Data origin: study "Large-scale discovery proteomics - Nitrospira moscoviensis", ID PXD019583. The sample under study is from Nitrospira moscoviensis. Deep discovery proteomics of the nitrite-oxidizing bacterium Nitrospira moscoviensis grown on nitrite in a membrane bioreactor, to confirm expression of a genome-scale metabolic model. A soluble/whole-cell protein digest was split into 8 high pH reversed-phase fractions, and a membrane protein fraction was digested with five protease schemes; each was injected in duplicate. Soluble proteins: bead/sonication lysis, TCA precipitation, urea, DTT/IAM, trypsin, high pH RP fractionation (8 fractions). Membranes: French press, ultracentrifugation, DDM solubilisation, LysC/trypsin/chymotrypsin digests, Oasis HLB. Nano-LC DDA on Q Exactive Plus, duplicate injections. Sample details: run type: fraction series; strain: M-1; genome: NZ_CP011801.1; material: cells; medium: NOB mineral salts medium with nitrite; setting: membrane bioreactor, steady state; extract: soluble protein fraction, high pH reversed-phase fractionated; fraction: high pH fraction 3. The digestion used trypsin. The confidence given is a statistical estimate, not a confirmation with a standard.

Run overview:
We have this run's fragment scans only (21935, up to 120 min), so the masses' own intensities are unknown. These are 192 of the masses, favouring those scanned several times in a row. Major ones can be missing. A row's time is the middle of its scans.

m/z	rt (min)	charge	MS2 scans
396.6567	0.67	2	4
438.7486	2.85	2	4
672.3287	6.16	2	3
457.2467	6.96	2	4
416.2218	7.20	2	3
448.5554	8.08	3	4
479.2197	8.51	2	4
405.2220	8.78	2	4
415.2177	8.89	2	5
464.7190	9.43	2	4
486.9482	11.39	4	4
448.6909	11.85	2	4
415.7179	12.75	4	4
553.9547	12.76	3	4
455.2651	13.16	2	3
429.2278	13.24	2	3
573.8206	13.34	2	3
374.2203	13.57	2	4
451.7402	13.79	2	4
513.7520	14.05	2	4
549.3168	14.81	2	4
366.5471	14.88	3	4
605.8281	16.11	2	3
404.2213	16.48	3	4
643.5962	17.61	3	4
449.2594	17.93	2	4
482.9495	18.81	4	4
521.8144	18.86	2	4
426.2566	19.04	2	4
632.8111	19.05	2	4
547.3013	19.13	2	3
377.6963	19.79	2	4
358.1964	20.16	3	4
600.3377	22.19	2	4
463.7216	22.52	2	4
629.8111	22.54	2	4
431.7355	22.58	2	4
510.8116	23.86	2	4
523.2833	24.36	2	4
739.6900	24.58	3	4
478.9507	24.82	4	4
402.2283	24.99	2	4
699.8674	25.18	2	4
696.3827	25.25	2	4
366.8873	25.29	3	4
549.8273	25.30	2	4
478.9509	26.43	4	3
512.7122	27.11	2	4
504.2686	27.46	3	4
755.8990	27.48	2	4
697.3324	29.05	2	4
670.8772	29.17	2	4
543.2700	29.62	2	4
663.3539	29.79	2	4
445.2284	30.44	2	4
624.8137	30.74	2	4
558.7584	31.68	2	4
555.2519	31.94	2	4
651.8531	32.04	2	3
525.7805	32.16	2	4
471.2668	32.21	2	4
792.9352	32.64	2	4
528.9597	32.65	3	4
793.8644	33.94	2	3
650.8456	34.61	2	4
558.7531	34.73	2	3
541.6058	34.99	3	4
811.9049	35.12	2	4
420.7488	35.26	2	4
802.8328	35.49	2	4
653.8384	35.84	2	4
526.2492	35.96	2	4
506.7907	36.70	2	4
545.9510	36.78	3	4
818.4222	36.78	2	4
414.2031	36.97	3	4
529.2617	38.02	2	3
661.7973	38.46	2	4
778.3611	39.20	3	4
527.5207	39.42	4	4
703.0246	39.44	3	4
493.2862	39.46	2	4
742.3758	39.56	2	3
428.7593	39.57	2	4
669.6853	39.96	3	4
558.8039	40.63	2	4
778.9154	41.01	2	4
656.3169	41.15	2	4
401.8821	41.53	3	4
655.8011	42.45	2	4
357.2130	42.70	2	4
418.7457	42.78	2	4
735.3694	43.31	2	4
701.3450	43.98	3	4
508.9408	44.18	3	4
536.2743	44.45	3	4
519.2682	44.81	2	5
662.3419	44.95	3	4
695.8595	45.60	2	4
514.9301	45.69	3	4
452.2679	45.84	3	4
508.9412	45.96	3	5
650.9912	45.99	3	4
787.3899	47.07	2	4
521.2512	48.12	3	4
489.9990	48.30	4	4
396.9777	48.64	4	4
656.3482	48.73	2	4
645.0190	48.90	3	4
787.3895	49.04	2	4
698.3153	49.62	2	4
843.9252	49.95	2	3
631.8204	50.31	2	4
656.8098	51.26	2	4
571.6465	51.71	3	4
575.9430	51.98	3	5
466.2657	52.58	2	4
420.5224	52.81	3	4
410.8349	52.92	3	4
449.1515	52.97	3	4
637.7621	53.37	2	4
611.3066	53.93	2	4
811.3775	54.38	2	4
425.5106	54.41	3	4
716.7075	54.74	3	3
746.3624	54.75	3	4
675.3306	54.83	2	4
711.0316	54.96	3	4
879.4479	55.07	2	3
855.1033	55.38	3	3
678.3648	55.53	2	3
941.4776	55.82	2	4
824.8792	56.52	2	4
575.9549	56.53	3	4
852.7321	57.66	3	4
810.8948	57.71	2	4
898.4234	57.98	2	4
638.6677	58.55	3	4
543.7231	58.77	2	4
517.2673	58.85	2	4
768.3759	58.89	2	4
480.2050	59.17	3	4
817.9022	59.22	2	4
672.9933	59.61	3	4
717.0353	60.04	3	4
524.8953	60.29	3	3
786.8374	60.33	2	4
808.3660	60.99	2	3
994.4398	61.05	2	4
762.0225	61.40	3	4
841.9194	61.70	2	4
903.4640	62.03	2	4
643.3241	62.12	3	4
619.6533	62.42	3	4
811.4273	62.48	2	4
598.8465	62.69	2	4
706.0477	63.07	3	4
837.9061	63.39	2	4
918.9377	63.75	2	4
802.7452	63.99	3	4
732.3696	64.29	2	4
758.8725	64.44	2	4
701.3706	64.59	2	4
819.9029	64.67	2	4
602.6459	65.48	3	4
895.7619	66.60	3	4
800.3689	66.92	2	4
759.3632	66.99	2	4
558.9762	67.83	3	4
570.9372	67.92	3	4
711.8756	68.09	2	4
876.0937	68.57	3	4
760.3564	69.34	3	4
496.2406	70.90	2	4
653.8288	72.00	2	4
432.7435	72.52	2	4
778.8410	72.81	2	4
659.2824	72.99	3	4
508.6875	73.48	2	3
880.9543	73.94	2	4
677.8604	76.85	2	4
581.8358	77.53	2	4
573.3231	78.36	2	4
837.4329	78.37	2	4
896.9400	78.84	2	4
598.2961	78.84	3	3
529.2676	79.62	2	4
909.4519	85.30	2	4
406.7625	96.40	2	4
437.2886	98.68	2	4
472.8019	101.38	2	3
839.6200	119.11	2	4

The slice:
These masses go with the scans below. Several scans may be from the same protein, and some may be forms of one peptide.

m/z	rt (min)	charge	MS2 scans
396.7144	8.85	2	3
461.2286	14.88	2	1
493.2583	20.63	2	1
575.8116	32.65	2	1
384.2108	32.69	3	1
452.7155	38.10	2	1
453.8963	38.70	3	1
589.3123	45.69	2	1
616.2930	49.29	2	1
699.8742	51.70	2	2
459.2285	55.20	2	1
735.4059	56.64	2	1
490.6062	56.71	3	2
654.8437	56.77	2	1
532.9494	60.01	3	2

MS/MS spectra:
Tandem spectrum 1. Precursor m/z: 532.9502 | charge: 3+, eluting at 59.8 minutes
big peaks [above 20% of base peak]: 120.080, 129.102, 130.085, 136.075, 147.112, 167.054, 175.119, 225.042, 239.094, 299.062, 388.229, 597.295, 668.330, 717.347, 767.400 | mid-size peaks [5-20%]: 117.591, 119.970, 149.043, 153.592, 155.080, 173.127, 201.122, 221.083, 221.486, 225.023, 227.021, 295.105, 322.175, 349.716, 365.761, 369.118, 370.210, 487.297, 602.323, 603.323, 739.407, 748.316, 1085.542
Leading candidate: IDRPDAVIDDVVNR 90%
Fragment assignments: [(717.35, "y6"), (767.40, "b7"), (668.33, "b6"), (175.12, "y1"), (388.23, "y3"), (597.30, "b5"), (487.30, "y4"), (602.32, "y5"), (201.12, "a2"), (739.41, "a7")]

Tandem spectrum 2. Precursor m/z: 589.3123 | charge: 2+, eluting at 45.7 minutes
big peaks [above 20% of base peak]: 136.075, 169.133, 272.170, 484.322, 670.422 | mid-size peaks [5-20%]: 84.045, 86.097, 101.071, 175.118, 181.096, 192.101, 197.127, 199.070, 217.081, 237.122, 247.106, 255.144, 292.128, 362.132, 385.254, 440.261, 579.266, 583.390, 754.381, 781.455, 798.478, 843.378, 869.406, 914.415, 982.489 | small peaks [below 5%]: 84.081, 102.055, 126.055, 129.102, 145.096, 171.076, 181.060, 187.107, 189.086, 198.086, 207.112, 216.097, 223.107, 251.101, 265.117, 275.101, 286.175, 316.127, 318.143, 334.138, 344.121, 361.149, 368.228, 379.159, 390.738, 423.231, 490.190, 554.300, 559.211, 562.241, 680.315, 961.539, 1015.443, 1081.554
Leading candidate: ESYQSVVLPR 99%
Fragment assignments: [(136.08, "immonium Y"), (670.42, "y6"), (484.32, "y4"), (272.17, "y2"), (385.25, "y3"), (798.48, "y7"), (583.39, "y5"), (255.14, "y2-NH3"), (175.12, "y1"), (781.46, "y7-NH3"), (292.13, "internal YQ"), (199.07, "b2-H2O"), (101.07, "immonium Q"), (86.10, "immonium L/I"), (362.13, "b3-H2O"), (217.08, "b2"), (84.05, "immonium E-H2O"), (390.74, "y7-H2O++"), (223.11, "internal SY-CO"), (379.16, "internal SYQ"), (189.09, "a2"), (198.09, "internal QS-H2O"), (102.06, "a1"), (961.54, "y8"), (286.18, "internal SVV"), (361.15, "internal SYQ-H2O"), (368.23, "y3-NH3"), (490.19, "b4-H2O"), (216.10, "internal QS"), (187.11, "internal SV"), (251.10, "internal SY")]

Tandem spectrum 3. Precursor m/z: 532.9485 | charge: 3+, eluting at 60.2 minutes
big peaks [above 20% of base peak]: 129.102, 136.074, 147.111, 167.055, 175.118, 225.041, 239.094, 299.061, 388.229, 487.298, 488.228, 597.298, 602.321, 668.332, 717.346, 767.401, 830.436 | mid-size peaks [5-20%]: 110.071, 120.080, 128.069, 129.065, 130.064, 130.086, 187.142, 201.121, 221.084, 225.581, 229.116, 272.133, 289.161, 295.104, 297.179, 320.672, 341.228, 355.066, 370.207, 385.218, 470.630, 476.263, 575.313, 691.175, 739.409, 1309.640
Same precursor as scan 1 and at about the same time. Recurring here: that scan's b5, b6, b7, y1, y3, y4, y5 and y6.
Leading candidate: IDRPDAVIDDVVNR 99%
Fragment assignments: [(668.33, "b6"), (767.40, "b7"), (717.35, "y6"), (487.30, "y4"), (602.32, "y5"), (175.12, "y1"), (597.30, "b5"), (388.23, "y3"), (830.44, "y7"), (739.41, "a7"), (289.16, "y2"), (229.12, "b2"), (201.12, "a2"), (385.22, "b3"), (272.13, "y2-NH3")]

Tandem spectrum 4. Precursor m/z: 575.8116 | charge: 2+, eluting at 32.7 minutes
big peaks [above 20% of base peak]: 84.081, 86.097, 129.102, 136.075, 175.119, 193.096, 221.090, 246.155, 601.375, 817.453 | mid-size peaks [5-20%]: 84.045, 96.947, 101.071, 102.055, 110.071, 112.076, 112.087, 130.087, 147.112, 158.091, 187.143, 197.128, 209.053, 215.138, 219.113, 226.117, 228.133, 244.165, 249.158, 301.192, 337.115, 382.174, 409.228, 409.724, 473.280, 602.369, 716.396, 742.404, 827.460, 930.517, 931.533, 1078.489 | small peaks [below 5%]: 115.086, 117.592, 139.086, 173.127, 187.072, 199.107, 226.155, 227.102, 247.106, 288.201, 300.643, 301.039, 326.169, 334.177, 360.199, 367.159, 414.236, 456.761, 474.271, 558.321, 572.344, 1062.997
Leading candidate: GYITDKLNAR 99%
Fragment assignments: [(86.10, "immonium L/I"), (193.10, "a2"), (817.45, "y7"), (246.16, "y2"), (221.09, "b2"), (136.08, "immonium Y"), (175.12, "y1"), (84.08, "immonium K-NH3"), (601.38, "y5"), (716.40, "y6"), (187.14, "internal IT-CO"), (215.14, "internal IT"), (409.23, "y7++"), (158.09, "y1-NH3"), (112.09, "immonium R-NH3"), (301.19, "y5++"), (473.28, "y4"), (197.13, "internal IT-H2O"), (228.13, "internal LN"), (456.76, "y8-H2O++"), (360.20, "y3"), (334.18, "b3")]

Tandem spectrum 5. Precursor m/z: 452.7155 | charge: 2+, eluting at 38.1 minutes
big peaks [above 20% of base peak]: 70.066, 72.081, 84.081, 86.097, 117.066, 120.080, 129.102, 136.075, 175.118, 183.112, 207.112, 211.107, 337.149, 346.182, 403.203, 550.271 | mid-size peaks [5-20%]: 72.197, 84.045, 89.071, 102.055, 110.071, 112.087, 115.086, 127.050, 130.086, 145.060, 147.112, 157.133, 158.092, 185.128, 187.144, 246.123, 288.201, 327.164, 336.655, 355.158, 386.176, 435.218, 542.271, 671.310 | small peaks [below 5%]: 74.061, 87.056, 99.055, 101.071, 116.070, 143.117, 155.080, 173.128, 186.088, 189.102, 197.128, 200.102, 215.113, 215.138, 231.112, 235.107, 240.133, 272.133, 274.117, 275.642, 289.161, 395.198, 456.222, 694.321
Leading candidate: (pyro)-QVGSFGGGGR 99%
Fragment assignments: [(403.20, "y5"), (120.08, "immonium F"), (117.07, "internal GS-CO"), (207.11, "internal SF-CO"), (337.15, "b4-H2O"), (175.12, "y1"), (72.08, "immonium V"), (183.11, "a2"), (550.27, "y6"), (211.11, "b2"), (346.18, "y4"), (158.09, "y1-NH3"), (145.06, "internal GS"), (386.18, "y5-NH3"), (84.05, "a1"), (355.16, "b4"), (127.05, "internal GS-H2O"), (112.09, "immonium R-NH3"), (327.16, "a4"), (272.13, "y3-NH3"), (235.11, "internal SF"), (289.16, "y3"), (694.32, "y8"), (101.07, "immonium Q"), (215.11, "y2-NH3"), (240.13, "a3"), (275.64, "y6++")]

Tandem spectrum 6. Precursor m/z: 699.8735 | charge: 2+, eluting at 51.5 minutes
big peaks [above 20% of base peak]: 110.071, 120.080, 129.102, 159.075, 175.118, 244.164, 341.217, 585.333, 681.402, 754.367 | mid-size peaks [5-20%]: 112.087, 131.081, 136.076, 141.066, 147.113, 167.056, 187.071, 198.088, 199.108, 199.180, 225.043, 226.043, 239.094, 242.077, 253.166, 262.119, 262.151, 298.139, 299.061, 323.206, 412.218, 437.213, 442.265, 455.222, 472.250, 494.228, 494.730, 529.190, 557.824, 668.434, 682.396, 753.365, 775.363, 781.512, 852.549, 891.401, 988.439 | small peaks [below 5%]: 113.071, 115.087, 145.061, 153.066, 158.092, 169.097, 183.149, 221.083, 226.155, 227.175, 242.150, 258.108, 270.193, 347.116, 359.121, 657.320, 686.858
Leading candidate: ASGSDEALILTPPK 99%
Fragment assignments: [(341.22, "y3"), (244.16, "y2"), (159.08, "b2"), (129.10, "y1-H2O"), (442.27, "y4"), (131.08, "a2"), (147.11, "y1"), (141.07, "b2-H2O"), (198.09, "b3-H2O"), (668.43, "y6"), (781.51, "y7"), (529.19, "b6-H2O"), (852.55, "y8"), (323.21, "y3-H2O"), (347.12, "internal SGSD"), (226.16, "y2-H2O")]

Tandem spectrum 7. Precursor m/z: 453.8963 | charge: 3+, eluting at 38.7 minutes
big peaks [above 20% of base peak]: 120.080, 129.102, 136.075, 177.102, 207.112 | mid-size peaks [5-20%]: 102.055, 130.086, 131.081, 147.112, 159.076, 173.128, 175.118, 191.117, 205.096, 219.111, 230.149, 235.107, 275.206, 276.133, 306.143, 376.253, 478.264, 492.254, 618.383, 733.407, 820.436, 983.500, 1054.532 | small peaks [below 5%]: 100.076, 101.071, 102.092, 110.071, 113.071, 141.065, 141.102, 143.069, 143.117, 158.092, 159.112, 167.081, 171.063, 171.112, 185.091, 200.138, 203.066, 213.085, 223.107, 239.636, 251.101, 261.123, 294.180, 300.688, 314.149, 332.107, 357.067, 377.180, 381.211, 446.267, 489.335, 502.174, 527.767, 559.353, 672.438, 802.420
Leading candidate: TGFAYSDELTKK 99%
Fragment assignments: [(120.08, "immonium F"), (136.08, "immonium Y"), (129.10, "y1-H2O"), (207.11, "internal AY-CO"), (177.10, "internal GF-CO"), (147.11, "y1"), (820.44, "y7"), (131.08, "a2"), (159.08, "b2"), (205.10, "internal GF"), (191.12, "internal FA-CO"), (130.09, "y1-NH3"), (230.15, "internal TK"), (235.11, "internal AY"), (733.41, "y6"), (376.25, "y3"), (306.14, "b3"), (983.50, "y8"), (102.06, "immonium E"), (276.13, "internal GFA"), (219.11, "internal FA"), (618.38, "y5"), (275.21, "y2"), (492.25, "y8++"), (1054.53, "y9"), (489.34, "y4"), (300.69, "y5-H2O++"), (332.11, "internal SDE"), (377.18, "b4"), (527.77, "y9++"), (223.11, "internal YS-CO"), (203.07, "internal SD"), (802.42, "y7-H2O"), (251.10, "internal YS"), (141.07, "b2-H2O")]

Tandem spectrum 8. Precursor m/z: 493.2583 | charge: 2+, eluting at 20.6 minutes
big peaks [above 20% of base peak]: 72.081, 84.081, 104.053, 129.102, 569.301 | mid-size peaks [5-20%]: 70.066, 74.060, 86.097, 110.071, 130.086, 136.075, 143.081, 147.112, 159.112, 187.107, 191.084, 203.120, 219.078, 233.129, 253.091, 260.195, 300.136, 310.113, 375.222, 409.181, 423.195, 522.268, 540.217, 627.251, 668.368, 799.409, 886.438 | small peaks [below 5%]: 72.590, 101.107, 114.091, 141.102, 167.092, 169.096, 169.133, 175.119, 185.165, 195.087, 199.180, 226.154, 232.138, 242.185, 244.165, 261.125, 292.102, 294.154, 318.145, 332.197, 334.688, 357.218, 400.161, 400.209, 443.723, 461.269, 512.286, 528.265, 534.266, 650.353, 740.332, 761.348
Leading candidate: VSMVGHDLK 99%
Fragment assignments: [(72.08, "immonium V"), (104.05, "immonium M"), (129.10, "y1-H2O"), (569.30, "y5"), (84.08, "immonium K-NH3"), (159.11, "a2"), (310.11, "internal GHD"), (187.11, "b2"), (668.37, "y6"), (86.10, "immonium L/I"), (147.11, "y1"), (260.20, "y2"), (300.14, "b3-H2O"), (886.44, "y8"), (799.41, "y7"), (130.09, "y1-NH3"), (409.18, "internal VGHD"), (191.08, "internal SM-CO"), (110.07, "immonium H"), (423.20, "internal GHDL"), (219.08, "internal SM"), (253.09, "internal HD"), (375.22, "y3"), (443.72, "y8++"), (195.09, "internal GH"), (101.11, "immonium K"), (334.69, "y6++"), (169.10, "b2-H2O"), (318.15, "b3"), (400.21, "y7++"), (167.09, "internal GH-CO"), (242.19, "y2-H2O"), (294.15, "internal VGH"), (650.35, "y6-H2O")]

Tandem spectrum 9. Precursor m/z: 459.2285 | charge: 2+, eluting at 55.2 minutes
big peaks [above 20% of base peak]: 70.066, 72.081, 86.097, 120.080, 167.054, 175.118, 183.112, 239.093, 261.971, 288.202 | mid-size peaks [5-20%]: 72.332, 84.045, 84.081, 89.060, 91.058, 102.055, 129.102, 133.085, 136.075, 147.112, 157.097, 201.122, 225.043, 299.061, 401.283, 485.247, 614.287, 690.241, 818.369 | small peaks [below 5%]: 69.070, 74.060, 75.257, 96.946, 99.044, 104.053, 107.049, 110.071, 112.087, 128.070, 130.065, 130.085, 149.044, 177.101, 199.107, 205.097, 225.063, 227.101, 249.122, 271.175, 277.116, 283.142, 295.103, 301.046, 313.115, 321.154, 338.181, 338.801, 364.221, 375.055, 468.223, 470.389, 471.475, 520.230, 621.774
Leading candidate: VGFEFYR 99%
Fragment assignments: [(72.08, "immonium V"), (120.08, "immonium F"), (175.12, "y1"), (129.10, "a2"), (136.08, "immonium Y"), (818.37, "y6"), (614.29, "y4"), (84.05, "immonium E-H2O"), (485.25, "y3"), (157.10, "b2"), (102.06, "immonium E"), (112.09, "immonium R-NH3"), (321.15, "y2-NH3"), (468.22, "y3-NH3"), (338.18, "y2")]

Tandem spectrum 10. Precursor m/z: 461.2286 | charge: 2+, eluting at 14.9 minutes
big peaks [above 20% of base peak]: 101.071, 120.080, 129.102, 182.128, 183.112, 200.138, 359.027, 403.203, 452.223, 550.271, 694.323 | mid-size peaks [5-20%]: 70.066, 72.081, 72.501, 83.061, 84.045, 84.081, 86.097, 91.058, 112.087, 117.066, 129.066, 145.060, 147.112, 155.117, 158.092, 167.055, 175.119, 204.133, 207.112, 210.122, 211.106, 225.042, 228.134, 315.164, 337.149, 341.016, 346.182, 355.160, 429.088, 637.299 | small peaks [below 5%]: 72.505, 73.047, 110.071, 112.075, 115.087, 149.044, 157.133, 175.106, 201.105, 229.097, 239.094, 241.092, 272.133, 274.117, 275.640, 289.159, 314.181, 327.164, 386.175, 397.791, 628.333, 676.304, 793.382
Relative to scan 5, the neutral mass is about 17.03 Da heavier. The peaks in common include scan 5's y1, y3, y4, y5, y6, y6++ and y8. Shifted by that mass: scan 5's b2 to 228.13.
Leading candidate: QVGSFGGGGR 99%
Fragment assignments: [(694.32, "y8"), (403.20, "y5"), (200.14, "a2"), (120.08, "immonium F"), (452.22, "parent-H2O++"), (101.07, "a1"), (550.27, "y6"), (117.07, "internal GS-CO"), (210.12, "b2-H2O"), (346.18, "y4"), (72.08, "immonium V"), (175.12, "y1"), (211.11, "b2-NH3"), (84.05, "immonium Q-NH3"), (637.30, "y7"), (112.09, "immonium R-NH3"), (145.06, "internal GS"), (158.09, "y1-NH3"), (355.16, "b4-NH3"), (228.13, "b2"), (676.30, "y8-H2O"), (793.38, "y9"), (275.64, "y6++"), (386.18, "y5-NH3"), (289.16, "y3"), (272.13, "y3-NH3")]

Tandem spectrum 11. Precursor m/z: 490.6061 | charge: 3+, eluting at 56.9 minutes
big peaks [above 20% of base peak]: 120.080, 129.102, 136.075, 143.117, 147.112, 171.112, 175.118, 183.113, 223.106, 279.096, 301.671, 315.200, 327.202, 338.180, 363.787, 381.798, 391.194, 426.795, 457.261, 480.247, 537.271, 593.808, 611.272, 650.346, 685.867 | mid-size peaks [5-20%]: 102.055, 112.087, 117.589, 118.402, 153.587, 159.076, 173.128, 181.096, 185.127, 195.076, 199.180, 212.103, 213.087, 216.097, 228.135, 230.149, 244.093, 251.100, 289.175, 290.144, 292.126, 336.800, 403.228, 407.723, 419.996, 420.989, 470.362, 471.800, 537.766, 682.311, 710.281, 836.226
Leading candidate: VALLNEIDAEARR 99%
Fragment assignments: [(175.12, "y1"), (143.12, "a2"), (593.81, "y10++"), (171.11, "b2"), (537.27, "y9++"), (301.67, "y5++"), (685.87, "y12++"), (650.35, "y11++"), (480.25, "y8++"), (102.06, "immonium E"), (112.09, "immonium R-NH3")]

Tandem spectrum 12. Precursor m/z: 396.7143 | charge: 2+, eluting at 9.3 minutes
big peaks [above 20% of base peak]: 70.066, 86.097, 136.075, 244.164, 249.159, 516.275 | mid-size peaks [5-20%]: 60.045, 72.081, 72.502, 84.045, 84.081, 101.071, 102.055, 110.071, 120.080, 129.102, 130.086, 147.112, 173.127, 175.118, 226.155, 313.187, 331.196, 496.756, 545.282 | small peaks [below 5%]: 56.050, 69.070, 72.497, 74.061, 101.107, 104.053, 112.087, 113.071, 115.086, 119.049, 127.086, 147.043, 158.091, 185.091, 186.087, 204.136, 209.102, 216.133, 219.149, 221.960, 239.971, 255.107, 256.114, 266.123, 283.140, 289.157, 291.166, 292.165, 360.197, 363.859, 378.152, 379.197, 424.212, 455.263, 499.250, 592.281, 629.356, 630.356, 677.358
Leading candidate: YIANSPK 98%
Fragment assignments: [(136.08, "immonium Y"), (86.10, "immonium L/I"), (70.07, "immonium P"), (249.16, "a2"), (244.16, "y2"), (516.28, "y5"), (84.08, "immonium K-NH3"), (129.10, "y1-H2O"), (147.11, "y1"), (313.19, "y3-H2O"), (331.20, "y3"), (60.05, "immonium S"), (226.16, "y2-H2O"), (130.09, "y1-NH3"), (186.09, "internal AN"), (629.36, "y6"), (499.25, "y5-NH3"), (101.11, "immonium K"), (185.09, "internal SP"), (158.09, "internal AN-CO")]

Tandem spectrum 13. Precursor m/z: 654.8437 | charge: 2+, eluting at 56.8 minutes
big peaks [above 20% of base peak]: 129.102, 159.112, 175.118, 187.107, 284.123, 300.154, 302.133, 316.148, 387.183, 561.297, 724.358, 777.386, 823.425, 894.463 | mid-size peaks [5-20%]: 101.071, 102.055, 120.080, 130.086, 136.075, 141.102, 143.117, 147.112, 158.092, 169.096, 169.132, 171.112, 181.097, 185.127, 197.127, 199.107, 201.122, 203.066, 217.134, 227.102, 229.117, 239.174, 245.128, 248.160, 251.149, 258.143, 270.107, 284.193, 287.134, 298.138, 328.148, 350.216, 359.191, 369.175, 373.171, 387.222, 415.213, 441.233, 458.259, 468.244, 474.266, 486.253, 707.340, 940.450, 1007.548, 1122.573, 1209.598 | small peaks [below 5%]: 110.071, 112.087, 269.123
Leading candidate: VSDLAVYSGLER 99%
Fragment assignments: [(724.36, "y6"), (894.46, "y8"), (302.13, "b3"), (823.43, "y7"), (284.12, "b3-H2O"), (175.12, "y1"), (387.18, "internal SDLA"), (316.15, "internal SDL"), (561.30, "y5"), (159.11, "a2"), (187.11, "b2"), (300.15, "internal DLA"), (474.27, "y4"), (171.11, "internal AV"), (201.12, "internal DL-CO"), (1122.57, "y10"), (136.08, "immonium Y"), (486.25, "b5"), (1007.55, "y9"), (143.12, "internal AV-CO"), (229.12, "internal DL"), (203.07, "internal SD"), (185.13, "internal LA"), (169.10, "b2-H2O"), (1209.60, "y11"), (258.14, "internal SGL"), (458.26, "a5"), (284.19, "internal LAV"), (468.24, "b5-H2O"), (102.06, "immonium E"), (298.14, "internal SDL-H2O"), (387.22, "a4"), (287.13, "y2-NH3"), (158.09, "y1-NH3"), (415.21, "b4"), (112.09, "immonium R-NH3")]

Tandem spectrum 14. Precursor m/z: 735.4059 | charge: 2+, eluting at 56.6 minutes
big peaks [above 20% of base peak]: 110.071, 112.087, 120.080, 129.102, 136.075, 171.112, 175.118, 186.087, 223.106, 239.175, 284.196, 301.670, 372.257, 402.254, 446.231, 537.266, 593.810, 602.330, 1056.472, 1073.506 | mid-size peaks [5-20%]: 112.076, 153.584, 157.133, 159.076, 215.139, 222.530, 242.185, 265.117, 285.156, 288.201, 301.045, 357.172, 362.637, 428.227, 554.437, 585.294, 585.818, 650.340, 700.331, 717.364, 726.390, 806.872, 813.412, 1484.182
The same neutral mass as scan 11, at another charge and at about the same time. The peaks in common include scan 11's b2, y1, y9++ and y10++.
Leading candidate: VALLNEIDAEARR 99%
Fragment assignments: [(175.12, "y1"), (284.20, "b3"), (171.11, "b2"), (602.33, "y5"), (537.27, "y9++"), (112.09, "immonium R-NH3"), (593.81, "y10++"), (402.25, "y3"), (585.29, "y10-NH3++"), (813.41, "y7-NH3"), (700.33, "y6-NH3"), (717.36, "y6"), (357.17, "internal LNE")]

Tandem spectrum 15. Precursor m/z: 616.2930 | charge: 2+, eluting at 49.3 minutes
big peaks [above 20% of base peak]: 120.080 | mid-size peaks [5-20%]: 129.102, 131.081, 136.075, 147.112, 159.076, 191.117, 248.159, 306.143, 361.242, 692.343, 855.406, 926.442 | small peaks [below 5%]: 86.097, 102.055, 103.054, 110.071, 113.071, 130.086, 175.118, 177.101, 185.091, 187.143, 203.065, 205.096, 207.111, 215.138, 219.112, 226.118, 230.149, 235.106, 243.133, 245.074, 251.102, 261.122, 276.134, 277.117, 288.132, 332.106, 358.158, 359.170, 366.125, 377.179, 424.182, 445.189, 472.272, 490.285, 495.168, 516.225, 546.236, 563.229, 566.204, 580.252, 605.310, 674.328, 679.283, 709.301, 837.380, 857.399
Compared with scan 7, this peptide measures about 128.10 Da lighter. Recurring here: scan 7's b2, b3, b4 and y1. Moved by the same mass: scan 7's y3 to 248.16 (y2 here), y4 to 361.24 (y3 here), y5 to 490.29 (y4 here), y6 to 605.31 (y5 here), y7 to 692.34 (y6 here).
Leading candidate: TGFAYSDELTK 99%
Fragment assignments: [(120.08, "immonium F"), (306.14, "b3"), (855.41, "y7"), (926.44, "y8"), (159.08, "b2"), (136.08, "immonium Y"), (692.34, "y6"), (248.16, "y2"), (191.12, "internal FA-CO"), (147.11, "y1"), (361.24, "y3"), (129.10, "y1-H2O"), (131.08, "a2"), (86.10, "immonium L/I"), (219.11, "internal FA"), (177.10, "internal GF-CO"), (332.11, "internal SDE"), (490.29, "y4"), (205.10, "internal GF"), (130.09, "y1-NH3"), (605.31, "y5"), (377.18, "b4"), (276.13, "internal GFA"), (207.11, "internal AY-CO"), (288.13, "b3-H2O"), (445.19, "internal SDEL"), (245.07, "internal DE"), (495.17, "internal YSDE"), (230.15, "y2-H2O"), (243.13, "internal EL"), (358.16, "internal DEL"), (203.07, "internal SD"), (102.06, "immonium E"), (235.11, "internal AY"), (366.13, "internal YSD"), (215.14, "internal LT"), (674.33, "y6-H2O"), (472.27, "y4-H2O"), (359.17, "b4-H2O"), (187.14, "internal LT-CO"), (251.10, "internal YS")]

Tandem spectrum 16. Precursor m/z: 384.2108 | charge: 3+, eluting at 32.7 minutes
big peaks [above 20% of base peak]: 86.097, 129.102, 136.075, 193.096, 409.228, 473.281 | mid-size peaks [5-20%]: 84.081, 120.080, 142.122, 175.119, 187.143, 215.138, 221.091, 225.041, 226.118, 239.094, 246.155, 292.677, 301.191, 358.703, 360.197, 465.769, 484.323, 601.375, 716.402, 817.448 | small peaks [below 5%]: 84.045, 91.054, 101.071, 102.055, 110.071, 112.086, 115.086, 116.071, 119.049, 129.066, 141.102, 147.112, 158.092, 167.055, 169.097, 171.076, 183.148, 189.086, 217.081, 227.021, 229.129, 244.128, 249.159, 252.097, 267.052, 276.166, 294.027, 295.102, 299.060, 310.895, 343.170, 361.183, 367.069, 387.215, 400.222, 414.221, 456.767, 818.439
The same neutral mass as scan 4, at another charge and at about the same time. Recurring here: that scan's y2, y3, y4, y5, y5++, y6, y7 and y7++.
Leading candidate: GYITDKLNAR 99%
Fragment assignments: [(86.10, "immonium L/I"), (136.08, "immonium Y"), (193.10, "a2"), (473.28, "y4"), (409.23, "y7++"), (84.08, "immonium K-NH3"), (360.20, "y3"), (601.38, "y5"), (301.19, "y5++"), (175.12, "y1"), (246.16, "y2"), (716.40, "y6"), (221.09, "b2"), (358.70, "y6++"), (817.45, "y7"), (187.14, "internal IT-CO"), (465.77, "y8++"), (215.14, "internal IT"), (292.68, "y5-NH3++"), (400.22, "y7-H2O++"), (189.09, "internal TD-CO"), (112.09, "immonium R-NH3"), (244.13, "internal DK"), (217.08, "internal TD"), (158.09, "y1-NH3"), (229.13, "y2-NH3"), (387.22, "b7-H2O++"), (456.77, "y8-H2O++"), (343.17, "y3-NH3")]

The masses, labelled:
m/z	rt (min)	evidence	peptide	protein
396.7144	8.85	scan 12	YIANSPK	tldD
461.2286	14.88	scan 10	QVGSFGGGGR	tldD
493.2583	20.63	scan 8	VSMVGHDLK	tldD
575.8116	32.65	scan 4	GYITDKLNAR	tldD
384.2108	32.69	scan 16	GYITDKLNAR	tldD
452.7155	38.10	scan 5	(pyro)-QVGSFGGGGR	tldD
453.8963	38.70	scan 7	TGFAYSDELTKK	tldD
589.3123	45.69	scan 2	ESYQSVVLPR	tldD
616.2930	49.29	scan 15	TGFAYSDELTK	tldD
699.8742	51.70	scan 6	ASGSDEALILTPPK	bipA
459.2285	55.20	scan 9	VGFEFYR	tldD
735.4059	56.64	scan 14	VALLNEIDAEARR	tldD
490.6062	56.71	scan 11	VALLNEIDAEARR	tldD
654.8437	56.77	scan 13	VSDLAVYSGLER	bipA
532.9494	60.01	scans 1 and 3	IDRPDAVIDDVVNR	bipA

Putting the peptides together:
- Scans 1, 3, 6 and 13: 3 peptides of Large ribosomal subunit assembly factor BipA (bipA, A0A0K2GJ89). These scans cover residues 139-152, 260-271 and 561-574 of its 618 residues.
- Scans 2, 4, 5, 7, 8, 9, 10, 11, 12, 14, 15 and 16: 9 peptides of Putative peptidase (tldD, A0A0K2GAC9). These scans cover residues 90-101, 112-118, 151-163, 214-230, 343-352, 365-374 and 450-458 of its 494 residues.